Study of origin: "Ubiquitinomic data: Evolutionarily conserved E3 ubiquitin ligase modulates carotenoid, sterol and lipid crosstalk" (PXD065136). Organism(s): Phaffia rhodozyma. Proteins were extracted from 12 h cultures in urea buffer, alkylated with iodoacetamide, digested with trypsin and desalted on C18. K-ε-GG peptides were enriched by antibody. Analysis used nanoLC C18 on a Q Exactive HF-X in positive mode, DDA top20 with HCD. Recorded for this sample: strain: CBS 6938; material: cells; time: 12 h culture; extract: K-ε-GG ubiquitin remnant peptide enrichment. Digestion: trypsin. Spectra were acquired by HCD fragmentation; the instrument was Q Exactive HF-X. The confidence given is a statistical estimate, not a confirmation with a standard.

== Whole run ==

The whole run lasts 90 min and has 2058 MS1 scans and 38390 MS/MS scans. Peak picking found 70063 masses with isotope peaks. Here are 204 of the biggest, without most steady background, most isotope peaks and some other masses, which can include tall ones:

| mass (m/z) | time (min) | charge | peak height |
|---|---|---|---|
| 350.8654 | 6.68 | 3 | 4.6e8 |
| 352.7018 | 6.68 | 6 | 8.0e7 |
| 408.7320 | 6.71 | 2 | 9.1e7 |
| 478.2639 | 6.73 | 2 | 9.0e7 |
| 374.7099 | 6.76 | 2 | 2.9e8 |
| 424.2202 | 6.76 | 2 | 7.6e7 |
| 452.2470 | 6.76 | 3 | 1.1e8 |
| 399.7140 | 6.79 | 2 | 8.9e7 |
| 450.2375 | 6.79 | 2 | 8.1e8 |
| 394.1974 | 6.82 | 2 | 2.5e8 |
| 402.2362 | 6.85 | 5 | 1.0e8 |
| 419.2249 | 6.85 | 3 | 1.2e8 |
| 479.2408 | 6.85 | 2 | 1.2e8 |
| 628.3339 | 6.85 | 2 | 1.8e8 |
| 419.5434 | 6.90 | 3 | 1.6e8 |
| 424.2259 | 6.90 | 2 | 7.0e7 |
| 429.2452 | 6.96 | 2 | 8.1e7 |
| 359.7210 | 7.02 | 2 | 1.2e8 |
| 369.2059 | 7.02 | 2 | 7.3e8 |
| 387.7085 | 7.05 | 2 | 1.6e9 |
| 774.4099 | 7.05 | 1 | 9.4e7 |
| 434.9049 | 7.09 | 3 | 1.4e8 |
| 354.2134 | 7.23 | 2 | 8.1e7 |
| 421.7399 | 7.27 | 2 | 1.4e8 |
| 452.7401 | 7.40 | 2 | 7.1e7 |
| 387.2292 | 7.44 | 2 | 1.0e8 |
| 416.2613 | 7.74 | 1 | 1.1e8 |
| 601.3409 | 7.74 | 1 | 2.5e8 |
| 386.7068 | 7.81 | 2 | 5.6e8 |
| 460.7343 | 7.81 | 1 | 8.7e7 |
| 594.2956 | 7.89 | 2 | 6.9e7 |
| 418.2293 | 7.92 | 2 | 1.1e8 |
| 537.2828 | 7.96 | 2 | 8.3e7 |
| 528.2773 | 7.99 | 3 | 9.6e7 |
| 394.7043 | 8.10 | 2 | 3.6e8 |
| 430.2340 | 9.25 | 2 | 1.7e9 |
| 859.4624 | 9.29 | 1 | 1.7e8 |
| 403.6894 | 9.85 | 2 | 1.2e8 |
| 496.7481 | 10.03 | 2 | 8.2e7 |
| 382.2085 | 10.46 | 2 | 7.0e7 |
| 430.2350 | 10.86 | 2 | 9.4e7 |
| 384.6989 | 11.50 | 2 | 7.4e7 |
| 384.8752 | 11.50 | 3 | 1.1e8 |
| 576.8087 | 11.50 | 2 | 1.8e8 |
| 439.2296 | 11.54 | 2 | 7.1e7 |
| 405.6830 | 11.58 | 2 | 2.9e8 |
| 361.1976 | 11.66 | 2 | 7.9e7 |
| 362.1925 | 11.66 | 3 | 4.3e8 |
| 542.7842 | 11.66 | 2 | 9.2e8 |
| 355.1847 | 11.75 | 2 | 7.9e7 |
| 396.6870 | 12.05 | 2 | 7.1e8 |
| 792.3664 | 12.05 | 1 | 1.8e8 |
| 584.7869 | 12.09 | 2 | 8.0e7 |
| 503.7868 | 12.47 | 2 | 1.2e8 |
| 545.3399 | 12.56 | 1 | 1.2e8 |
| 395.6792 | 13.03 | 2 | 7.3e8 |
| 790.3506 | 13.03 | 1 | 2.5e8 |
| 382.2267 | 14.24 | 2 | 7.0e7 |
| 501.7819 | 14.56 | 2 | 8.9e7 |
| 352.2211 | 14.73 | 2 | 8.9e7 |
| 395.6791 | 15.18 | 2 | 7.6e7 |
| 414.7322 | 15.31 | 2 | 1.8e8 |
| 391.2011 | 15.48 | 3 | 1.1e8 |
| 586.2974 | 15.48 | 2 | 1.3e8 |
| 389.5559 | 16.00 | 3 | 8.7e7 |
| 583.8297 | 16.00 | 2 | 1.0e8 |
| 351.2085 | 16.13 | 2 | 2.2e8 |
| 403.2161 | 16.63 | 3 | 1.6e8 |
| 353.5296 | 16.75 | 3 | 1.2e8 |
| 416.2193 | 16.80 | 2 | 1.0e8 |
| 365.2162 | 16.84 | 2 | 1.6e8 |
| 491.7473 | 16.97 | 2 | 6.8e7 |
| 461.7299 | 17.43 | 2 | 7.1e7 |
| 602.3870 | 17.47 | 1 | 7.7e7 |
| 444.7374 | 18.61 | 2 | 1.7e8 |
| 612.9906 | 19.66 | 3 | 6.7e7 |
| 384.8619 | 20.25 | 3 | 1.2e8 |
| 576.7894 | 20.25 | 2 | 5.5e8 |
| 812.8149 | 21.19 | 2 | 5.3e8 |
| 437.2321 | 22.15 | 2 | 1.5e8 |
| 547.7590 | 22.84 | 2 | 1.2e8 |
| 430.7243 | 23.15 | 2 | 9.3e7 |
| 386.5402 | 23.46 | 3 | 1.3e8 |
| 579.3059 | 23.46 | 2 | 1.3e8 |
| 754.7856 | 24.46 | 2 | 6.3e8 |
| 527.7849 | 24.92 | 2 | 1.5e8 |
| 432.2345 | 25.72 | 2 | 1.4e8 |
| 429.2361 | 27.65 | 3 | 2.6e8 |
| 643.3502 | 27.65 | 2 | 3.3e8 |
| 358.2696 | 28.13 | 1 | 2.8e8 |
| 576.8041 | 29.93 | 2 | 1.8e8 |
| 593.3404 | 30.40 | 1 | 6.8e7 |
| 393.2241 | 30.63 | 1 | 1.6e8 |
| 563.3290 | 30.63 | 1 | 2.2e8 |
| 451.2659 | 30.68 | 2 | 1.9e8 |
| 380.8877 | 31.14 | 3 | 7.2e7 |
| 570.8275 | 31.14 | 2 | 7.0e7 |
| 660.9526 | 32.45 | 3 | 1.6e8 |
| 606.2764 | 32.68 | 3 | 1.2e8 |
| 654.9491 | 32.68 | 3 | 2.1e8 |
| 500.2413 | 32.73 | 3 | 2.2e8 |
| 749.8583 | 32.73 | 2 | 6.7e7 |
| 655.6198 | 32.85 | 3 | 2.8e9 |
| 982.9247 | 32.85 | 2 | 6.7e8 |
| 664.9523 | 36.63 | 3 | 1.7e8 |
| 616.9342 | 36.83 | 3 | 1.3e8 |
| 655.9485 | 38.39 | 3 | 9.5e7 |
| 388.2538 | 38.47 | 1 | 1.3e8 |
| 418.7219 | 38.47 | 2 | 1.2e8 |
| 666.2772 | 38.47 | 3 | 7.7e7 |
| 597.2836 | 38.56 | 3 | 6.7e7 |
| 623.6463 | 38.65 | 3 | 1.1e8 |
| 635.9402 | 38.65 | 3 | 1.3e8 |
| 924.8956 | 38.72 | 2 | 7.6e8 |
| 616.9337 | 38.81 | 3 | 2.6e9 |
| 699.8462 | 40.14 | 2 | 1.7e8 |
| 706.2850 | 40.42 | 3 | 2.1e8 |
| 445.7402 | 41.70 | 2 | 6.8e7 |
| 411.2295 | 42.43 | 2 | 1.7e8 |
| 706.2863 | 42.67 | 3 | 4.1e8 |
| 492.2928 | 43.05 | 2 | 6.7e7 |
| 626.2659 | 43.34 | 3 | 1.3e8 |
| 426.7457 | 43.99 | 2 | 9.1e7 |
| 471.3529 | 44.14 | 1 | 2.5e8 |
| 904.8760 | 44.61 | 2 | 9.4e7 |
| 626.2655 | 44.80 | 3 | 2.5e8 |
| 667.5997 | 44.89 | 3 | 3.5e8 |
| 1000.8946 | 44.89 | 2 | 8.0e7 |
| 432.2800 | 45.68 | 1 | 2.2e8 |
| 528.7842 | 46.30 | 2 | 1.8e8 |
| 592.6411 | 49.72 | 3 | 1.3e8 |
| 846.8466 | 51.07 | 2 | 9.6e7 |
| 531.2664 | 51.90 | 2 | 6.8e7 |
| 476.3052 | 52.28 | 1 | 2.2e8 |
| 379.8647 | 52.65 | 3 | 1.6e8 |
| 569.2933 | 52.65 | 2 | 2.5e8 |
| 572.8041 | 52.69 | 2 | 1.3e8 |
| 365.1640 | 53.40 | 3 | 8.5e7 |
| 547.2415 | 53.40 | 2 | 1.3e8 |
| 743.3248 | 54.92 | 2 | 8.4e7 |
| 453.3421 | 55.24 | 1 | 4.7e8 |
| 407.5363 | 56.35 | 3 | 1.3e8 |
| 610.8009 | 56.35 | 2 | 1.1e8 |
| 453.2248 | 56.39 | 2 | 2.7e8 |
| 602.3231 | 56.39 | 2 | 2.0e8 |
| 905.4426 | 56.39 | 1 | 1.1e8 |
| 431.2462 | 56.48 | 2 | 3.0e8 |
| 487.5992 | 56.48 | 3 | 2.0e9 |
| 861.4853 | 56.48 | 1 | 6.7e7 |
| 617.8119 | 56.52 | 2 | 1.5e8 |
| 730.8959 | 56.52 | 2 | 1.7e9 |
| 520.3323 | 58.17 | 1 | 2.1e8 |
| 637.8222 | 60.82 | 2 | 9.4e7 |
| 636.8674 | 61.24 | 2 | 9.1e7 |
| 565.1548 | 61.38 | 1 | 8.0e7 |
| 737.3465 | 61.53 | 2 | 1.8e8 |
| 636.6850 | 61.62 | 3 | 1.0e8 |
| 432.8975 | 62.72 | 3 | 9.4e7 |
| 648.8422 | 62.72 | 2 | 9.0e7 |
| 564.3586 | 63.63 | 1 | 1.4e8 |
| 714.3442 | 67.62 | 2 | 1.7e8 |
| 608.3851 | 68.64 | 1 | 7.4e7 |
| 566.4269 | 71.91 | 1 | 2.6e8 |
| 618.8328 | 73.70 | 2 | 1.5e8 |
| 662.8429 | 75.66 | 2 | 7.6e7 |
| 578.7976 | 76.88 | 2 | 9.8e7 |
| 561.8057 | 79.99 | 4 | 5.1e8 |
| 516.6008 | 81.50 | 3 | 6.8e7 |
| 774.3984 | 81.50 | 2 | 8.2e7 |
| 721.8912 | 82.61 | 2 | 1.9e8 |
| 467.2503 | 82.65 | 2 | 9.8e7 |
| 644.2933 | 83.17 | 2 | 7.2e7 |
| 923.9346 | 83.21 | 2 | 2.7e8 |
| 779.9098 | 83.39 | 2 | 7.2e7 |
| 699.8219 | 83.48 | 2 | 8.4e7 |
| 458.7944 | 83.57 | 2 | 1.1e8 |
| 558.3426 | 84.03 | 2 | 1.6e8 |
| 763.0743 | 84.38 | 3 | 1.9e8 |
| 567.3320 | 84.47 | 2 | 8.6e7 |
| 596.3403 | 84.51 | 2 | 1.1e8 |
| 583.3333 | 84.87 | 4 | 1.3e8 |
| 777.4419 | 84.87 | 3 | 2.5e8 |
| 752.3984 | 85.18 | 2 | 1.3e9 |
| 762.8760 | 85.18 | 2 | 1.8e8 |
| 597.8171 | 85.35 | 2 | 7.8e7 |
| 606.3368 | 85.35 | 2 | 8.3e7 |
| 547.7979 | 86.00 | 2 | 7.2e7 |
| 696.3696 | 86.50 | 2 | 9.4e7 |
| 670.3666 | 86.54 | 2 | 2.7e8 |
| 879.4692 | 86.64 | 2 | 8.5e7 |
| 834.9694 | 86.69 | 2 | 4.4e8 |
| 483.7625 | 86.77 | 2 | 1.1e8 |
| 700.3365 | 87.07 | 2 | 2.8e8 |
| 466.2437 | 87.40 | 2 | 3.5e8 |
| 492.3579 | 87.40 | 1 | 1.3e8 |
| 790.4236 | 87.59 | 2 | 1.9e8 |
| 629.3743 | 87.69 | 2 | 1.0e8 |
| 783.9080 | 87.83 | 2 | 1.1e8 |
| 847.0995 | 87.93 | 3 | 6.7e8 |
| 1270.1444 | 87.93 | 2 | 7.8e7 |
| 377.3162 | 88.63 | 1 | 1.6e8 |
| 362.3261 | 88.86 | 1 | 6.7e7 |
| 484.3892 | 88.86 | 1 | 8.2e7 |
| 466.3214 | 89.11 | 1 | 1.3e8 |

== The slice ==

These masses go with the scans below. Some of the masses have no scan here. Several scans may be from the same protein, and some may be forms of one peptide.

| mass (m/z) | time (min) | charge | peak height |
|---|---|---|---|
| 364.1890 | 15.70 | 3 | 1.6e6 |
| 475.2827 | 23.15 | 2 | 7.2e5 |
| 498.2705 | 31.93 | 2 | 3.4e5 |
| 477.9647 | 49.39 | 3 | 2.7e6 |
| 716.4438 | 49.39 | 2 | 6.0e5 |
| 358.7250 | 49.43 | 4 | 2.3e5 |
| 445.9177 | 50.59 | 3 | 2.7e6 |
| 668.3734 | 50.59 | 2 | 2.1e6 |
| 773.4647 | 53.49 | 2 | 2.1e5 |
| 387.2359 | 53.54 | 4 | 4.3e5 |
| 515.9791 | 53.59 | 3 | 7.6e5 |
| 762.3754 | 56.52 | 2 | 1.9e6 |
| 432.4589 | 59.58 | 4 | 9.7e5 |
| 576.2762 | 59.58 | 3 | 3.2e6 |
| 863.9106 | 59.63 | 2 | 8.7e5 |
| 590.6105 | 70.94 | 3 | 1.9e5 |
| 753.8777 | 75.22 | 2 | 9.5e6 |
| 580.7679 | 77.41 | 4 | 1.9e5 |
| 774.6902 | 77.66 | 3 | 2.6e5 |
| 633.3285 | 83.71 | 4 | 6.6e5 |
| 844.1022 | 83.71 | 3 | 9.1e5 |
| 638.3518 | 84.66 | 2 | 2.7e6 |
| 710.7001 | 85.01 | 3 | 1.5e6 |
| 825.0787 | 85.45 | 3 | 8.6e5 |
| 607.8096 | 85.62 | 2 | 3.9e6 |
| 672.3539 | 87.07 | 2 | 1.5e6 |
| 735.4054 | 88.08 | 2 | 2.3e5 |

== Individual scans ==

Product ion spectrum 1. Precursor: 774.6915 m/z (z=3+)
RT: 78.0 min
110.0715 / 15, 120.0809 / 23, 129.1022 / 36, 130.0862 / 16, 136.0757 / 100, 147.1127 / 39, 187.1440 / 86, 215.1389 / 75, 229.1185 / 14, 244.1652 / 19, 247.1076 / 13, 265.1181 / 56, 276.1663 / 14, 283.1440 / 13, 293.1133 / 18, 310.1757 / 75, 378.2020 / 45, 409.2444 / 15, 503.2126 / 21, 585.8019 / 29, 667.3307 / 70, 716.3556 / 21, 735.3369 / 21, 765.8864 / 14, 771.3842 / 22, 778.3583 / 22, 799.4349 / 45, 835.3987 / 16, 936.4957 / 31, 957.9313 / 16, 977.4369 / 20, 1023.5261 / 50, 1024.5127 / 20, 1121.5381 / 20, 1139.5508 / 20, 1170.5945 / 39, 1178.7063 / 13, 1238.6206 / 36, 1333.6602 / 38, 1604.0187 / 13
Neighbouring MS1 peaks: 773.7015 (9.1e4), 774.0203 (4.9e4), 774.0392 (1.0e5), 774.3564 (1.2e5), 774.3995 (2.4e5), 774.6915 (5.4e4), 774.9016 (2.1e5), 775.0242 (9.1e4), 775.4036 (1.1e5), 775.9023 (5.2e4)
Likeliest peptide: EYIDMLSAYSAVNQGHC[Carbamidomethyl]HPK picked at isotope +2
Confidence: 90%
From: Ornithine aminotransferase (A0A0F7SRA4, Phaffia rhodozyma)
Peaks accounted for:
  110.0715 imm. H
  129.1022 y1-H2O
  130.0862 y1-NH3
  136.0757 imm. Y
  147.1127 y1
  244.1652 y2
  265.1181 a2
  293.1133 b2
  378.2020 a3
  503.2126 b4-H2O
  735.3369 y6
  778.3583 y14^2
  957.9313 y17^2
  977.4369 y8

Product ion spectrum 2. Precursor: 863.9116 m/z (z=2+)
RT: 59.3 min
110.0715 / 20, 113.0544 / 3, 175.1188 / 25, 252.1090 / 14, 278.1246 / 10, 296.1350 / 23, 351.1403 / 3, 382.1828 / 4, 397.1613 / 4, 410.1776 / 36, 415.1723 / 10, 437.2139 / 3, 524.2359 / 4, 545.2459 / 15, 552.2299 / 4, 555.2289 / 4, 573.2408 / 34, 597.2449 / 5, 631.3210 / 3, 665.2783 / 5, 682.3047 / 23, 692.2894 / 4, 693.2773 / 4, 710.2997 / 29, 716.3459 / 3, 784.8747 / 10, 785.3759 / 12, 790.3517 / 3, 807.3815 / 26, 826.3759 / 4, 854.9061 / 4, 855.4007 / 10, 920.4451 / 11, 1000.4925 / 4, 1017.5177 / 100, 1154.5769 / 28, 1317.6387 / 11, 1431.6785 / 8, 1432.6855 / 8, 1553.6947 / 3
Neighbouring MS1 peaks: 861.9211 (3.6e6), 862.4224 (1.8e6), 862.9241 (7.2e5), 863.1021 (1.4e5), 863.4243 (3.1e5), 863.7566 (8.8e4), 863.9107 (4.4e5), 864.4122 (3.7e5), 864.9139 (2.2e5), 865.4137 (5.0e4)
Likeliest peptide: SAHNYHPLPIC[Carbamidomethyl]FDR
Confidence: 99%
From: Ornithine aminotransferase (A0A0F7SRA4, Phaffia rhodozyma)
Peaks accounted for:
  110.0715 imm. H
  175.1188 y1
  252.1090 internal-HN
  278.1246 b3-H2O
  296.1350 b3
  382.1828 a4
  410.1776 b4
  415.1723 internal-HNY
  437.2139 y3
  545.2459 a5
  552.2299 internal-HNYH
  555.2289 b5-H2O
  573.2408 b5
  597.2449 y4
  682.3047 a6
  692.2894 b6-H2O
  693.2773 b6-NH3
  710.2997 b6
  716.3459 y11^2
  784.8747 y12^2
  785.3759 y12^2 isotope
  790.3517 y6-NH3
  807.3815 y6
  854.9061 p-H2O^2
  855.4007 p-NH3^2
  920.4451 b8
  1000.4925 y8-NH3
  1017.5177 y8
  1154.5769 y9
  1317.6387 y10
  1431.6785 y11
  1432.6855 y11 isotope

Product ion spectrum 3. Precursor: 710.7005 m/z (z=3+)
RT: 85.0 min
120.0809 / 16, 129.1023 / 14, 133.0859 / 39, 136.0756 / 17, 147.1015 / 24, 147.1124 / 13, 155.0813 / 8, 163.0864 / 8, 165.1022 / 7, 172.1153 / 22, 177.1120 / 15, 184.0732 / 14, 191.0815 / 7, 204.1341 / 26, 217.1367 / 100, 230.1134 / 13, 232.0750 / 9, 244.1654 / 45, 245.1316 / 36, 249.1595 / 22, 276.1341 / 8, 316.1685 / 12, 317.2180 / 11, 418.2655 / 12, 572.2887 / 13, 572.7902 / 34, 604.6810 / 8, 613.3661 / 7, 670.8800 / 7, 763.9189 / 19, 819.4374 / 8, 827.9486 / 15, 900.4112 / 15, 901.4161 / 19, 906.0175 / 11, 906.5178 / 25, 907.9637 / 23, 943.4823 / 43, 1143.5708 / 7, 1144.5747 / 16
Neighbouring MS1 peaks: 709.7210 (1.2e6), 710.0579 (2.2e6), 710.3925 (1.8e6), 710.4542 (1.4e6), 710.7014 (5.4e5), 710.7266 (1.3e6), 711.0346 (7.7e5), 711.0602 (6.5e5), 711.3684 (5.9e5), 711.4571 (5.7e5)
Likeliest peptide: MLAC[Carbamidomethyl]QWDNIRPDIVTLGK
Confidence: 99%
From: Ornithine aminotransferase (A0A0F7SRA4, Phaffia rhodozyma)
Peaks accounted for:
  129.1023 y1-H2O
  147.1124 y1
  204.1341 y2
  217.1367 a2
  232.0750 internal-AC[Carbamidomethyl]
  245.1316 b2
  316.1685 b3
  317.2180 y3
  418.2655 y4
  613.3661 y11^2
  670.8800 y12^2
  763.9189 y13^2
  819.4374 y14-NH3^2
  827.9486 y14^2
  907.9637 y15^2
  943.4823 y16^2

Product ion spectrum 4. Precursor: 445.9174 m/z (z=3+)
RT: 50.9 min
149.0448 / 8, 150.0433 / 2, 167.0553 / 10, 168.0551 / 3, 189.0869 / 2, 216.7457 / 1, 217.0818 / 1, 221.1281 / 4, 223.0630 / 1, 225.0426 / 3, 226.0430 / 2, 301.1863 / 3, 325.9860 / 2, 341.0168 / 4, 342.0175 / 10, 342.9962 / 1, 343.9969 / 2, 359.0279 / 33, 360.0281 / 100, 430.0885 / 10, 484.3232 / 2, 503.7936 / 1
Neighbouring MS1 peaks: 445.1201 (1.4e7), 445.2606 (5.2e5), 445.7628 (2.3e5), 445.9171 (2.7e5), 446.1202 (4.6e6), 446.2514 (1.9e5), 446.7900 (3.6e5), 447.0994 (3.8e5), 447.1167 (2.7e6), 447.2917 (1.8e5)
Likeliest peptide: SEIASLNHPLVR
Confidence: 90%
From: Ornithine aminotransferase (A0A0F7SRA4, Phaffia rhodozyma)
Peaks accounted for:
  189.0869 a2
  217.0818 b2
  484.3232 y4
  503.7936 y9^2

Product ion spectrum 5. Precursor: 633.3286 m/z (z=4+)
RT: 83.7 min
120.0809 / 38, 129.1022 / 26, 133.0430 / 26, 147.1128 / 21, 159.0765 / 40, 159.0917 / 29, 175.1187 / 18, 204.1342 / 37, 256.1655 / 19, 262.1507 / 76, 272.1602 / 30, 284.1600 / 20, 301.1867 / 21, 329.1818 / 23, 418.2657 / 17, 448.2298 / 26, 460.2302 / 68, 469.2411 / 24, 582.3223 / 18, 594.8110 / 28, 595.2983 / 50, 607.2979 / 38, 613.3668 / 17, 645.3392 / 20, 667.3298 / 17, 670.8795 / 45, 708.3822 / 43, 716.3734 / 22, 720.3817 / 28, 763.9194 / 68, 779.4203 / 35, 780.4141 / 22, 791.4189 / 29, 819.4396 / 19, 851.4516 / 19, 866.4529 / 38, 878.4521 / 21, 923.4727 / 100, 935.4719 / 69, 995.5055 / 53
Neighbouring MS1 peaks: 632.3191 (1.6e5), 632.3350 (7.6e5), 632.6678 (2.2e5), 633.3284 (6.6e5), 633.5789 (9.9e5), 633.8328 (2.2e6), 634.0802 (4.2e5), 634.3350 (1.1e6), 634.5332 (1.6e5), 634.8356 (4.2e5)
Against scan 3, this peptide measures about 400.21 Da heavier. Shared peaks include that scan's y1, y2, y4, y11^2, y12^2 and y13^2. Shifted by that mass: scan 3's b2 to 645.3392 (b5 here), b3 to 716.3734 (b6 here).
Likeliest peptide: TGK[GG]MLAC[Carbamidomethyl]QWDNIRPDIVTLGK
Confidence: 90%
From: Ornithine aminotransferase (A0A0F7SRA4, Phaffia rhodozyma)
Peaks accounted for:
  129.1022 y1-H2O
  133.0430 imm. C(cam)
  147.1128 y1
  159.0765 b2
  159.0917 imm. W
  204.1342 y2
  272.1602 internal-TLG
  418.2657 y4
  613.3668 y11^2
  645.3392 b5
  670.8795 y12^2
  716.3734 b6
  763.9194 y13^2
  791.4189 y19^3
  819.4396 y14-NH3^2

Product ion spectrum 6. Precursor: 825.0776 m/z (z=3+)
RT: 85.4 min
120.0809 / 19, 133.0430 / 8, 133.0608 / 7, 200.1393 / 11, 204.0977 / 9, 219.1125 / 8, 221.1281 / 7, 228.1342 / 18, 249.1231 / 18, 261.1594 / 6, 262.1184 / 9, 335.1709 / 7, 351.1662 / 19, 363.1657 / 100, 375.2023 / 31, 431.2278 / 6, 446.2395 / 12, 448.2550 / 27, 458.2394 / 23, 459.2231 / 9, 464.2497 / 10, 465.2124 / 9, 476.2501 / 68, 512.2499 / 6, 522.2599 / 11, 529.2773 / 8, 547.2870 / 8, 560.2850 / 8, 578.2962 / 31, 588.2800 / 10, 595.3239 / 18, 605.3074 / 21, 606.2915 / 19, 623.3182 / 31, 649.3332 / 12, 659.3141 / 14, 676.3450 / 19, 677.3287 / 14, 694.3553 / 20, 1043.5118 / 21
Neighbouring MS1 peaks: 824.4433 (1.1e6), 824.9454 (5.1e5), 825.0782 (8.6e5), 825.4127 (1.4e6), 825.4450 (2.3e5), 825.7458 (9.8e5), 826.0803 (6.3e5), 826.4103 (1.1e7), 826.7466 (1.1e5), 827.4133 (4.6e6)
Likeliest peptide: VGFGPFLEGVGPIC[Carbamidomethyl]PAGKGENEK[GG]
Confidence: 55%
From: Ornithine aminotransferase (A0A0F7SRA4, Phaffia rhodozyma), if the peptide is right
Peaks accounted for:
  120.0809 imm. F
  133.0430 imm. C(cam)
  458.2394 b5
  522.2599 y9^2
  605.3074 b6
  1043.5118 y9

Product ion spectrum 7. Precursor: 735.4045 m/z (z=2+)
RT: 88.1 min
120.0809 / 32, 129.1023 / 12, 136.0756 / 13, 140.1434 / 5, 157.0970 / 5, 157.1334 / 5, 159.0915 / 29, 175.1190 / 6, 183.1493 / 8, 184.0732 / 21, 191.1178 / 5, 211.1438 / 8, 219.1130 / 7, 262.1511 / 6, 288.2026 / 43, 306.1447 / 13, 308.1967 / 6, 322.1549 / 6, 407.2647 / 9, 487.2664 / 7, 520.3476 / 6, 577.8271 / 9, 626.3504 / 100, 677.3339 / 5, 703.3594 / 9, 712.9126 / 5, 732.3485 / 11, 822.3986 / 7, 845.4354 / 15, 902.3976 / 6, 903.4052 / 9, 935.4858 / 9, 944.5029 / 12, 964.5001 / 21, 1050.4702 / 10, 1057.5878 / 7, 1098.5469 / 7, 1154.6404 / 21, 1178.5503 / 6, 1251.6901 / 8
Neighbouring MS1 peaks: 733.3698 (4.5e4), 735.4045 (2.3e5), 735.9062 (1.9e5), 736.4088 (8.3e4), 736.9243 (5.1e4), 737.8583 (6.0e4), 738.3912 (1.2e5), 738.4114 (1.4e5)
Likeliest peptide: FAPPLVIAEEDLR
Confidence: 99%
From: Ornithine aminotransferase (A0A0F7SRA4, Phaffia rhodozyma)
Peaks accounted for:
  120.0809 imm. F
  175.1190 y1
  183.1493 internal-PL-CO
  191.1178 a2
  211.1438 internal-PL
  219.1130 b2
  288.2026 y2
  308.1967 internal-PPL
  407.2647 internal-PPLV
  520.3476 internal-PPLVI
  577.8271 y10^2
  626.3504 y11^2
  732.3485 y6
  845.4354 y7
  944.5029 y8
  1057.5878 y9
  1154.6404 y10
  1251.6901 y11

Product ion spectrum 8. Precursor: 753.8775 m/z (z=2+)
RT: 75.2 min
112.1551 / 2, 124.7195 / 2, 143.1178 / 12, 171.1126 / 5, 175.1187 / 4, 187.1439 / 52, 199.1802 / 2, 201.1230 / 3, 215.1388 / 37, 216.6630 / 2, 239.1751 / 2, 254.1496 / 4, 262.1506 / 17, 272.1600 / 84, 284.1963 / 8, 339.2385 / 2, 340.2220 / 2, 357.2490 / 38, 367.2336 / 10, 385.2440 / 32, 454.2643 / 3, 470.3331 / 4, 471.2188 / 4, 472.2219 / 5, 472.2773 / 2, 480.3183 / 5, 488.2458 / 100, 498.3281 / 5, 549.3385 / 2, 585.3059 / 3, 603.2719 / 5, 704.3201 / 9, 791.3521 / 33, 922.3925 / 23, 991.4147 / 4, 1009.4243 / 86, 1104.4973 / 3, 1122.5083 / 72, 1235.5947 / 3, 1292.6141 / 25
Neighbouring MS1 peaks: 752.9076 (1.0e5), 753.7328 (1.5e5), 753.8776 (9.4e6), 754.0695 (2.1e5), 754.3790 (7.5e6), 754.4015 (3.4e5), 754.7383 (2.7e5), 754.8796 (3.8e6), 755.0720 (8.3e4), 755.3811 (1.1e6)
Likeliest peptide: TLGIISMSTDPESR
Confidence: 99%
From: Ornithine aminotransferase (A0A0F7SRA4, Phaffia rhodozyma)
Peaks accounted for:
  143.1178 internal-LG-CO
  171.1126 internal-LG
  175.1187 y1
  187.1439 a2
  201.1230 internal-IS
  215.1388 b2
  254.1496 b3-H2O
  262.1506 y2
  272.1600 b3
  284.1963 internal-LGI
  357.2490 a4
  367.2336 b4-H2O
  385.2440 b4
  470.3331 a5
  471.2188 y4-NH3
  480.3183 b5-H2O
  488.2458 y4
  498.3281 b5
  603.2719 y5
  704.3201 y6
  791.3521 y7
  922.3925 y8
  991.4147 y9-H2O
  1009.4243 y9
  1104.4973 y10-H2O
  1122.5083 y10
  1235.5947 y11
  1292.6141 y12

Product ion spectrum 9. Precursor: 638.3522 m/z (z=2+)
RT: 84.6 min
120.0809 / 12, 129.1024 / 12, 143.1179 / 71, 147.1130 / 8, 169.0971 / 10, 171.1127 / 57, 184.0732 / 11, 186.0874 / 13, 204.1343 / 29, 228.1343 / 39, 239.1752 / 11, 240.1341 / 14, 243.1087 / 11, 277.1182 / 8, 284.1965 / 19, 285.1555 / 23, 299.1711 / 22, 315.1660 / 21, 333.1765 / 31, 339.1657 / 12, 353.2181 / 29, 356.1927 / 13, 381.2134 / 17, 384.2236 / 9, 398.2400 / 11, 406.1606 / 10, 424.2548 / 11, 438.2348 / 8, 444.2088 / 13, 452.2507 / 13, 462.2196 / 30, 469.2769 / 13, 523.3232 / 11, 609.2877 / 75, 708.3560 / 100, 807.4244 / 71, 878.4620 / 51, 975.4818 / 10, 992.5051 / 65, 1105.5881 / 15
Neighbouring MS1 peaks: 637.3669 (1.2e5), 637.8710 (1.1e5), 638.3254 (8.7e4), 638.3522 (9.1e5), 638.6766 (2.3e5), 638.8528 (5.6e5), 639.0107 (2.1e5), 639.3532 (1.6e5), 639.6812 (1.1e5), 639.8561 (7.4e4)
Likeliest peptide: GLLNAVVFEEGK
Confidence: 99%
From: Ornithine aminotransferase (A0A0F7SRA4, Phaffia rhodozyma)
Peaks accounted for:
  120.0809 imm. F
  129.1024 y1-H2O
  143.1179 a2
  147.1130 y1
  171.1127 b2
  186.0874 internal-NA
  204.1343 y2
  228.1343 internal-LN
  277.1182 internal-FE
  284.1965 b3
  285.1555 internal-NAV
  299.1711 internal-LNA
  315.1660 y3-H2O
  333.1765 y3
  381.2134 b4-NH3
  384.2236 internal-NAVV
  398.2400 b4
  406.1606 internal-FEE
  444.2088 y4-H2O
  452.2507 b5-NH3
  462.2196 y4
  469.2769 b5
  609.2877 y5
  708.3560 y6
  807.4244 y7
  878.4620 y8
  975.4818 y9-NH3
  992.5051 y9
  1105.5881 y10

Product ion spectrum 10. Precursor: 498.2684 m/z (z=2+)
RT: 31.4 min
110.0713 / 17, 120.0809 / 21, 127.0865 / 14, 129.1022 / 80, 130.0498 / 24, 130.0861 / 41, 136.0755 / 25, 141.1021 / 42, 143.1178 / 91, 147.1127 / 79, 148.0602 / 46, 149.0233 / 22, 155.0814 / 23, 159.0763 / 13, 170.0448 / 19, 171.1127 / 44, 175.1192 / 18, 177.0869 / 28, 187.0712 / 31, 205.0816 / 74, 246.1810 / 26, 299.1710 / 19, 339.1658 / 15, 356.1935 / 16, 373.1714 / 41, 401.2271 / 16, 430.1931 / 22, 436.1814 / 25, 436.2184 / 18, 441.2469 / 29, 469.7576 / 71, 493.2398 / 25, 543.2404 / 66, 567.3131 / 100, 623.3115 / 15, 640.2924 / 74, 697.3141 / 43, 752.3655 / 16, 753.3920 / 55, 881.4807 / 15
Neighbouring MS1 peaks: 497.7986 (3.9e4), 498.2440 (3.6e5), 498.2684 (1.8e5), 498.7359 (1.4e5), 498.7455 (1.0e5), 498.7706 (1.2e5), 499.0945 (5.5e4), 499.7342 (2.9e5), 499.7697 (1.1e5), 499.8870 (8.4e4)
Likeliest peptide: K[GG]WGYTVK
Confidence: 99%
From: Ornithine aminotransferase (A0A0F7SRA4, Phaffia rhodozyma)
Peaks accounted for:
  129.1022 y1-H2O
  130.0861 y1-NH3
  136.0755 imm. Y
  147.1127 y1
  246.1810 y2
  401.2271 a2
  567.3131 y5
  753.3920 y6

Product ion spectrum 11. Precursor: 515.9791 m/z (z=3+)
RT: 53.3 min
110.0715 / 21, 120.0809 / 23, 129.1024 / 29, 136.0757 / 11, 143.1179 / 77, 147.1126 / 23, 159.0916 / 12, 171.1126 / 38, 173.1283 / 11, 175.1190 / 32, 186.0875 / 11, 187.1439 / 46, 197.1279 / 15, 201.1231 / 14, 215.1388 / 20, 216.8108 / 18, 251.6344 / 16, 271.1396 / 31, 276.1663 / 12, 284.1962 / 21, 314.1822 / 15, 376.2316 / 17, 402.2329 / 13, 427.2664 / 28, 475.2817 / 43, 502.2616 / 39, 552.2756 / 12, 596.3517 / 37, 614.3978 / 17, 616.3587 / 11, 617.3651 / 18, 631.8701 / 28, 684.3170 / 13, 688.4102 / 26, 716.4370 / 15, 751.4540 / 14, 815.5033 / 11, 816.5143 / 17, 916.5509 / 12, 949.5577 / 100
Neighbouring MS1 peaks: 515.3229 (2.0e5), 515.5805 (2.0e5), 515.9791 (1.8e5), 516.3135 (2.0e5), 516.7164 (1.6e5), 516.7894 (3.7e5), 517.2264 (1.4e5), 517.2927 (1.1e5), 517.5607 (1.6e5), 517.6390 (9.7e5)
Likeliest peptide: GLLAK[GG]PTHVNIIR
Confidence: 99%
From: Ornithine aminotransferase (A0A0F7SRA4, Phaffia rhodozyma)
Peaks accounted for:
  110.0715 imm. H
  143.1179 a2
  171.1126 b2
  175.1190 y1
  284.1962 b3
  314.1822 internal-AK[GG]
  376.2316 y6^2
  427.2664 internal-LAK[GG]
  475.2817 y8^2
  596.3517 y9^2
  614.3978 y5
  631.8701 y10^2
  688.4102 y11^2
  751.4540 y6
  949.5577 y8

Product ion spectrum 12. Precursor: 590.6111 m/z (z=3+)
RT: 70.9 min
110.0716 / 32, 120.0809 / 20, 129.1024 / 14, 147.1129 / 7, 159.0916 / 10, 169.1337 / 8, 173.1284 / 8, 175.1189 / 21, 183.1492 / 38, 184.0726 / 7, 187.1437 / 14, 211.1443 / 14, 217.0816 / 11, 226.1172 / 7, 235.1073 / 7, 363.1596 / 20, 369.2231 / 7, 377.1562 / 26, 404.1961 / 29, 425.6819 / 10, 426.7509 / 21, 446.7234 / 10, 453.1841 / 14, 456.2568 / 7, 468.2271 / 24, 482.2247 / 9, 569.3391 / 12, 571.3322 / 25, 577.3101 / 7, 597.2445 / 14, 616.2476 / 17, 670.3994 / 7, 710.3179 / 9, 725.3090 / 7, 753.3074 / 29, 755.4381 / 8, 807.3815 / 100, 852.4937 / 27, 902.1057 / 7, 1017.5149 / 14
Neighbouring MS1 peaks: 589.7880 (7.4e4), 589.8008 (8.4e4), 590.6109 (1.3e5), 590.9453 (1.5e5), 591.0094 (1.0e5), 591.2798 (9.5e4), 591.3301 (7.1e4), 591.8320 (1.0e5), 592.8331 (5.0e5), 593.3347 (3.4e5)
Relative to scan 2, the neutral mass is about 43.00 Da heavier. Shared peaks include that scan's y1, y4, y6 and y8. Moved by the same mass: scan 2's b4 to 453.1841, b5 to 616.2476, b6 to 753.3074.
Likeliest peptide: [Carbamyl]-SAHNYHPLPIC[Carbamidomethyl]FDR
Confidence: 85%
From: Ornithine aminotransferase (A0A0F7SRA4, Phaffia rhodozyma)
Peaks accounted for:
  110.0716 imm. H
  120.0809 imm. F
  175.1189 y1
  183.1492 internal-PL-CO
  184.0726 b2-H2O
  211.1443 internal-PL
  377.1562 b6^2
  404.1961 y6^2
  425.6819 b7^2
  453.1841 b4
  482.2247 b8^2
  597.2445 y4
  616.2476 b5
  725.3090 a6
  753.3074 b6
  807.3815 y6
  1017.5149 y8

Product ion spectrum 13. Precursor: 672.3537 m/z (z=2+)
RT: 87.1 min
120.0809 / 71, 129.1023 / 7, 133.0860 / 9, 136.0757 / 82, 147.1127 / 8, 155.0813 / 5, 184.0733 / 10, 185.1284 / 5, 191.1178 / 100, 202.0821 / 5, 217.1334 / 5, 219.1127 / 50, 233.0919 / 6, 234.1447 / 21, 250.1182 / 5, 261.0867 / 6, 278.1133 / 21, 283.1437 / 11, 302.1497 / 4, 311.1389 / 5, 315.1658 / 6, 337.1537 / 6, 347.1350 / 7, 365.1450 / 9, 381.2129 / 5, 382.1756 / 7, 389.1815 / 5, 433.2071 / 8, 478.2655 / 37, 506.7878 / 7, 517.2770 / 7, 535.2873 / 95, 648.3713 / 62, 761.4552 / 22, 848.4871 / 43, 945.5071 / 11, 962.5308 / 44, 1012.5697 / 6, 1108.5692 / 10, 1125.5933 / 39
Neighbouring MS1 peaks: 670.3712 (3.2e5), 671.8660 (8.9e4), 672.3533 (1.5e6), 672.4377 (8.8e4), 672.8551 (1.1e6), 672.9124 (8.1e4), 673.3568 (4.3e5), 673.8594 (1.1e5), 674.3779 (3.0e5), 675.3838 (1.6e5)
Likeliest peptide: AFYNSLLGPFSK
Confidence: 99%
From: Ornithine aminotransferase (A0A0F7SRA4, Phaffia rhodozyma)
Peaks accounted for:
  120.0809 imm. F
  129.1023 y1-H2O
  136.0757 imm. Y
  147.1127 y1
  155.0813 internal-GP
  184.0733 internal-NS-H2O
  191.1178 a2
  202.0821 internal-NS
  219.1127 b2
  234.1447 y2
  250.1182 internal-YN-CO
  278.1133 internal-YN
  283.1437 internal-FY-CO
  302.1497 internal-GPF
  311.1389 internal-FY
  315.1658 internal-NSL
  347.1350 internal-YNS-H2O
  365.1450 internal-YNS
  381.2129 y3
  382.1756 b3
  389.1815 internal-GPFS
  478.2655 y4
  517.2770 y5-H2O
  535.2873 y5
  648.3713 y6
  761.4552 y7
  848.4871 y8
  945.5071 y9-NH3
  962.5308 y9
  1108.5692 y10-NH3
  1125.5933 y10

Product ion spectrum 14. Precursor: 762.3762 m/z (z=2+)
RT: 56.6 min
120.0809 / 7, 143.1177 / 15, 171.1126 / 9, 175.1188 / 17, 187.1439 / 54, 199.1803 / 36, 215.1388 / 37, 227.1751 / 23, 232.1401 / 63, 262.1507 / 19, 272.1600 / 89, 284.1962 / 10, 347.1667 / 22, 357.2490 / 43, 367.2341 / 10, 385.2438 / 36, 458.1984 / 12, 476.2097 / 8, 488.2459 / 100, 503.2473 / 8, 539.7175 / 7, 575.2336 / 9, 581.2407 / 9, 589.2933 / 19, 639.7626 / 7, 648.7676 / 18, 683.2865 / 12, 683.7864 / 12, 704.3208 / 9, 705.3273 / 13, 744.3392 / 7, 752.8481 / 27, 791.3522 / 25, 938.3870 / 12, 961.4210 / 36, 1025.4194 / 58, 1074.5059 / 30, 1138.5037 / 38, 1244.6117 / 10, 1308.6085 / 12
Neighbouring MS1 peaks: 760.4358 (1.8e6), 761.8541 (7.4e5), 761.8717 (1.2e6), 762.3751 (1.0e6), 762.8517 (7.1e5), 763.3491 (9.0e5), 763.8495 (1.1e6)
Likeliest peptide: TLGIISM[Oxidation]STDPESR picked at isotope +1
Confidence: 98%
From: Ornithine aminotransferase (A0A0F7SRA4, Phaffia rhodozyma)
Peaks accounted for:
  143.1177 internal-LG-CO
  171.1126 internal-LG
  175.1188 y1
  187.1439 a2
  199.1803 internal-II-CO
  215.1388 b2
  227.1751 internal-II
  262.1507 y2
  272.1600 b3
  284.1962 internal-LGI
  357.2490 a4
  367.2341 b4-H2O
  385.2438 b4
  488.2459 y4
  704.3208 y6
  705.3273 y6 isotope
  791.3522 y7
  938.3870 y8
  961.4210 y9-CH4SO
  1025.4194 y9
  1074.5059 y10-CH4SO
  1138.5037 y10
  1244.6117 y12-CH4SO
  1308.6085 y12

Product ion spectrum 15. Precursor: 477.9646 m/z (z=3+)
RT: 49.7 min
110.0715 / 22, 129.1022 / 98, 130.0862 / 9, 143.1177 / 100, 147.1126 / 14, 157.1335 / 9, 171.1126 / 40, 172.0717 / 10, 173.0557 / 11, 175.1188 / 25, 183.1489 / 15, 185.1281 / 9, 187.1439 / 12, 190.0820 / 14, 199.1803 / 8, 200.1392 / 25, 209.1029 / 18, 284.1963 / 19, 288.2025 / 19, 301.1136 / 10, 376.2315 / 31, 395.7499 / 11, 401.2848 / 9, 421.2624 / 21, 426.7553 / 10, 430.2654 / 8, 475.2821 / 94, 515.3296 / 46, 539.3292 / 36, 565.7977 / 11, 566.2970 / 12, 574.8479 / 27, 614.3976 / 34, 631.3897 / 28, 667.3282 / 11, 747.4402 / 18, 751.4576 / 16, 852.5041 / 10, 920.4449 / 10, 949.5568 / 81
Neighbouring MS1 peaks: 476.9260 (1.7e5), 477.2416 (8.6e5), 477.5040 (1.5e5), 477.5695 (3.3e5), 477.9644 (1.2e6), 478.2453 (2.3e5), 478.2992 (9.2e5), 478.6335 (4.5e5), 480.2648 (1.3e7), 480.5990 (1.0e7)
Relative to scan 11, this peptide measures about 114.04 Da lighter. The peaks in common include that scan's b2, b3, y1, y5, y6, y6^2, y8 and y8^2. Shifted by that mass, divided by the ion's charge: that scan's y9^2 to 539.3292, y10^2 to 574.8479, y11^2 to 631.3897.
Likeliest peptide: GLLAKPTHVNIIR
Confidence: 99%
From: Ornithine aminotransferase (A0A0F7SRA4, Phaffia rhodozyma)
Peaks accounted for:
  110.0715 imm. H
  143.1177 a2
  157.1335 internal-LA-CO
  171.1126 b2
  175.1188 y1
  185.1281 internal-LA
  200.1392 internal-AK
  284.1963 b3
  288.2025 y2
  376.2315 y6^2
  401.2848 y3
  421.2624 y11^3
  426.7553 y7^2
  475.2821 y8^2
  515.3296 y4
  539.3292 y9^2
  574.8479 y10^2
  614.3976 y5
  631.3897 y11^2
  751.4576 y6
  852.5041 y7
  949.5568 y8

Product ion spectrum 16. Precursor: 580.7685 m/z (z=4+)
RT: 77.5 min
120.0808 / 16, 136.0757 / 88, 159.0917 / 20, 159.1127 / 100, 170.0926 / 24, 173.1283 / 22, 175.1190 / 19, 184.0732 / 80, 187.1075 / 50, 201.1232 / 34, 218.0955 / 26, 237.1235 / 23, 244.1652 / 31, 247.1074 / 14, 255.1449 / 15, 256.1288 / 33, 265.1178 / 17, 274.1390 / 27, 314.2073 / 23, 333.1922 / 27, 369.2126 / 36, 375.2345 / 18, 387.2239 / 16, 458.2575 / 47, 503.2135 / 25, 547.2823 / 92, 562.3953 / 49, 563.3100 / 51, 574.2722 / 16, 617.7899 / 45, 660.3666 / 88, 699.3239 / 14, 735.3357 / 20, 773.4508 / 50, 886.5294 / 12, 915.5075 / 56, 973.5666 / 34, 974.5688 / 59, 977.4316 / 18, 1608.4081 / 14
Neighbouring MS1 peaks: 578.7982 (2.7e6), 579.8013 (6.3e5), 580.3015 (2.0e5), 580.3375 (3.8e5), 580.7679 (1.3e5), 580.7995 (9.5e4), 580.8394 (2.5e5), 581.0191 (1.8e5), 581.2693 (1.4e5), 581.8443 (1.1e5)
Likeliest peptide: EYIDMLSAYSAVNQGHC[Carbamidomethyl]HPK
Confidence: 90%
From: Ornithine aminotransferase (A0A0F7SRA4, Phaffia rhodozyma)
Peaks accounted for:
  136.0757 imm. Y
  244.1652 y2
  265.1178 a2
  503.2135 b4-H2O
  574.2722 y10^2
  617.7899 y11^2
  699.3239 y12^2
  735.3357 y6
  977.4316 y8

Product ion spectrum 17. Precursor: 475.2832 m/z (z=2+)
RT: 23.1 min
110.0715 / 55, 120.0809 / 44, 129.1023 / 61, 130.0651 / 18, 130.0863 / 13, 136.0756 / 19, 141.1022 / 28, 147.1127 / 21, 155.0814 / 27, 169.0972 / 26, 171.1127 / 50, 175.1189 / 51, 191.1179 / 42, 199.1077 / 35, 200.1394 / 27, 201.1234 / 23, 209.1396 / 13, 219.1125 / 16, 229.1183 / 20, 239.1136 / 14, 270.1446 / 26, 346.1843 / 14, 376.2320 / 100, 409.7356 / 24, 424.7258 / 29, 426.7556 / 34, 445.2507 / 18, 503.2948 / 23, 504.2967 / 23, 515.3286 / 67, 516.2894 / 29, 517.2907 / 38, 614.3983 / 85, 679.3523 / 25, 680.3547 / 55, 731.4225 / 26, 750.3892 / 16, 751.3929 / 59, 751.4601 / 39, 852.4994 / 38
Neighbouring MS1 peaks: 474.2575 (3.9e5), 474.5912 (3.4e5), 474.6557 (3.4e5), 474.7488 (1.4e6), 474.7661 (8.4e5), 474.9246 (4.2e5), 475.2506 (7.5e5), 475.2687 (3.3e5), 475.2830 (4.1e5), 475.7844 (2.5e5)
Relative to scan 15, the neutral mass is about 482.32 Da lighter. Shared peaks include that scan's y1, y4, y5, y6, y6^2, y7 and y7^2.
Likeliest peptide: PTHVNIIR
Confidence: 99%
From: Ornithine aminotransferase (A0A0F7SRA4, Phaffia rhodozyma)
Peaks accounted for:
  110.0715 imm. H
  171.1127 a2
  175.1189 y1
  199.1077 b2
  239.1136 internal-TH
  376.2320 y6^2
  426.7556 y7^2
  515.3286 y4
  614.3983 y5
  751.4601 y6
  852.4994 y7

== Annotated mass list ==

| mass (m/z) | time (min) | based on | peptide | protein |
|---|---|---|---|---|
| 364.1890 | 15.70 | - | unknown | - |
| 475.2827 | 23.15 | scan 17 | PTHVNIIR | Ornithine aminotransferase (A0A0F7SRA4) |
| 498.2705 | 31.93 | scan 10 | K[GG]WGYTVK | Ornithine aminotransferase (A0A0F7SRA4) |
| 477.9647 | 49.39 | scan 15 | GLLAKPTHVNIIR | Ornithine aminotransferase (A0A0F7SRA4) |
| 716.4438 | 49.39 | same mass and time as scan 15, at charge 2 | GLLAKPTHVNIIR | Ornithine aminotransferase (A0A0F7SRA4) |
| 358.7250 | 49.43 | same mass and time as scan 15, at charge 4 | GLLAKPTHVNIIR | Ornithine aminotransferase (A0A0F7SRA4) |
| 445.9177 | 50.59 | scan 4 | SEIASLNHPLVR | Ornithine aminotransferase (A0A0F7SRA4) |
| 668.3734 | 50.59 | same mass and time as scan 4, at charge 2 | SEIASLNHPLVR | Ornithine aminotransferase (A0A0F7SRA4) |
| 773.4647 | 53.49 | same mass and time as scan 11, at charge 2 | GLLAK[GG]PTHVNIIR | Ornithine aminotransferase (A0A0F7SRA4) |
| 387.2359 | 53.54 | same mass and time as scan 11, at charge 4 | GLLAK[GG]PTHVNIIR | Ornithine aminotransferase (A0A0F7SRA4) |
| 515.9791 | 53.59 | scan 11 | GLLAK[GG]PTHVNIIR | Ornithine aminotransferase (A0A0F7SRA4) |
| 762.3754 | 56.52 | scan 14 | TLGIISM[Oxidation]STDPESR picked at isotope +1 | Ornithine aminotransferase (A0A0F7SRA4) |
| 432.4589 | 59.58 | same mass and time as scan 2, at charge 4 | SAHNYHPLPIC[Carbamidomethyl]FDR | Ornithine aminotransferase (A0A0F7SRA4) |
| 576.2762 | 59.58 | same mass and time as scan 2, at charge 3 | SAHNYHPLPIC[Carbamidomethyl]FDR | Ornithine aminotransferase (A0A0F7SRA4) |
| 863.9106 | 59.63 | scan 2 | SAHNYHPLPIC[Carbamidomethyl]FDR | Ornithine aminotransferase (A0A0F7SRA4) |
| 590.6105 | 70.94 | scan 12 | [Carbamyl]-SAHNYHPLPIC[Carbamidomethyl]FDR | Ornithine aminotransferase (A0A0F7SRA4) |
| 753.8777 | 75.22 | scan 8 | TLGIISMSTDPESR | Ornithine aminotransferase (A0A0F7SRA4) |
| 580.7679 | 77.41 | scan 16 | EYIDMLSAYSAVNQGHC[Carbamidomethyl]HPK | Ornithine aminotransferase (A0A0F7SRA4) |
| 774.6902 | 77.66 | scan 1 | EYIDMLSAYSAVNQGHC[Carbamidomethyl]HPK picked at isotope +2 | Ornithine aminotransferase (A0A0F7SRA4) |
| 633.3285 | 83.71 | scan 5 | TGK[GG]MLAC[Carbamidomethyl]QWDNIRPDIVTLGK | Ornithine aminotransferase (A0A0F7SRA4) |
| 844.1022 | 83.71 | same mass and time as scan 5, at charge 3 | TGK[GG]MLAC[Carbamidomethyl]QWDNIRPDIVTLGK | Ornithine aminotransferase (A0A0F7SRA4) |
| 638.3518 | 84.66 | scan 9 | GLLNAVVFEEGK | Ornithine aminotransferase (A0A0F7SRA4) |
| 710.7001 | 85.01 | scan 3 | MLAC[Carbamidomethyl]QWDNIRPDIVTLGK | Ornithine aminotransferase (A0A0F7SRA4) |
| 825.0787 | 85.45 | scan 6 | VGFGPFLEGVGPIC[Carbamidomethyl]PAGKGENEK[GG] (uncertain) | Ornithine aminotransferase (A0A0F7SRA4), if the peptide is right |
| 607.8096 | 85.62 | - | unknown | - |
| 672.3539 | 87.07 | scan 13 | AFYNSLLGPFSK | Ornithine aminotransferase (A0A0F7SRA4) |
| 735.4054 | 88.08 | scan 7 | FAPPLVIAEEDLR | Ornithine aminotransferase (A0A0F7SRA4) |

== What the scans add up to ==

- Scans 1, 2, 3, 4, 5, 7, 8, 9, 10, 11, 12, 13, 14, 15, 16 and 17: 12 peptides of Ornithine aminotransferase (A0A0F7SRA4, Phaffia rhodozyma). These scans cover residues 21-34, 47-66, 84-95, 125-131, 151-164, 258-278, 344-355, 361-372 and 390-415 of its 450 residues. Scan 6 may belong here too.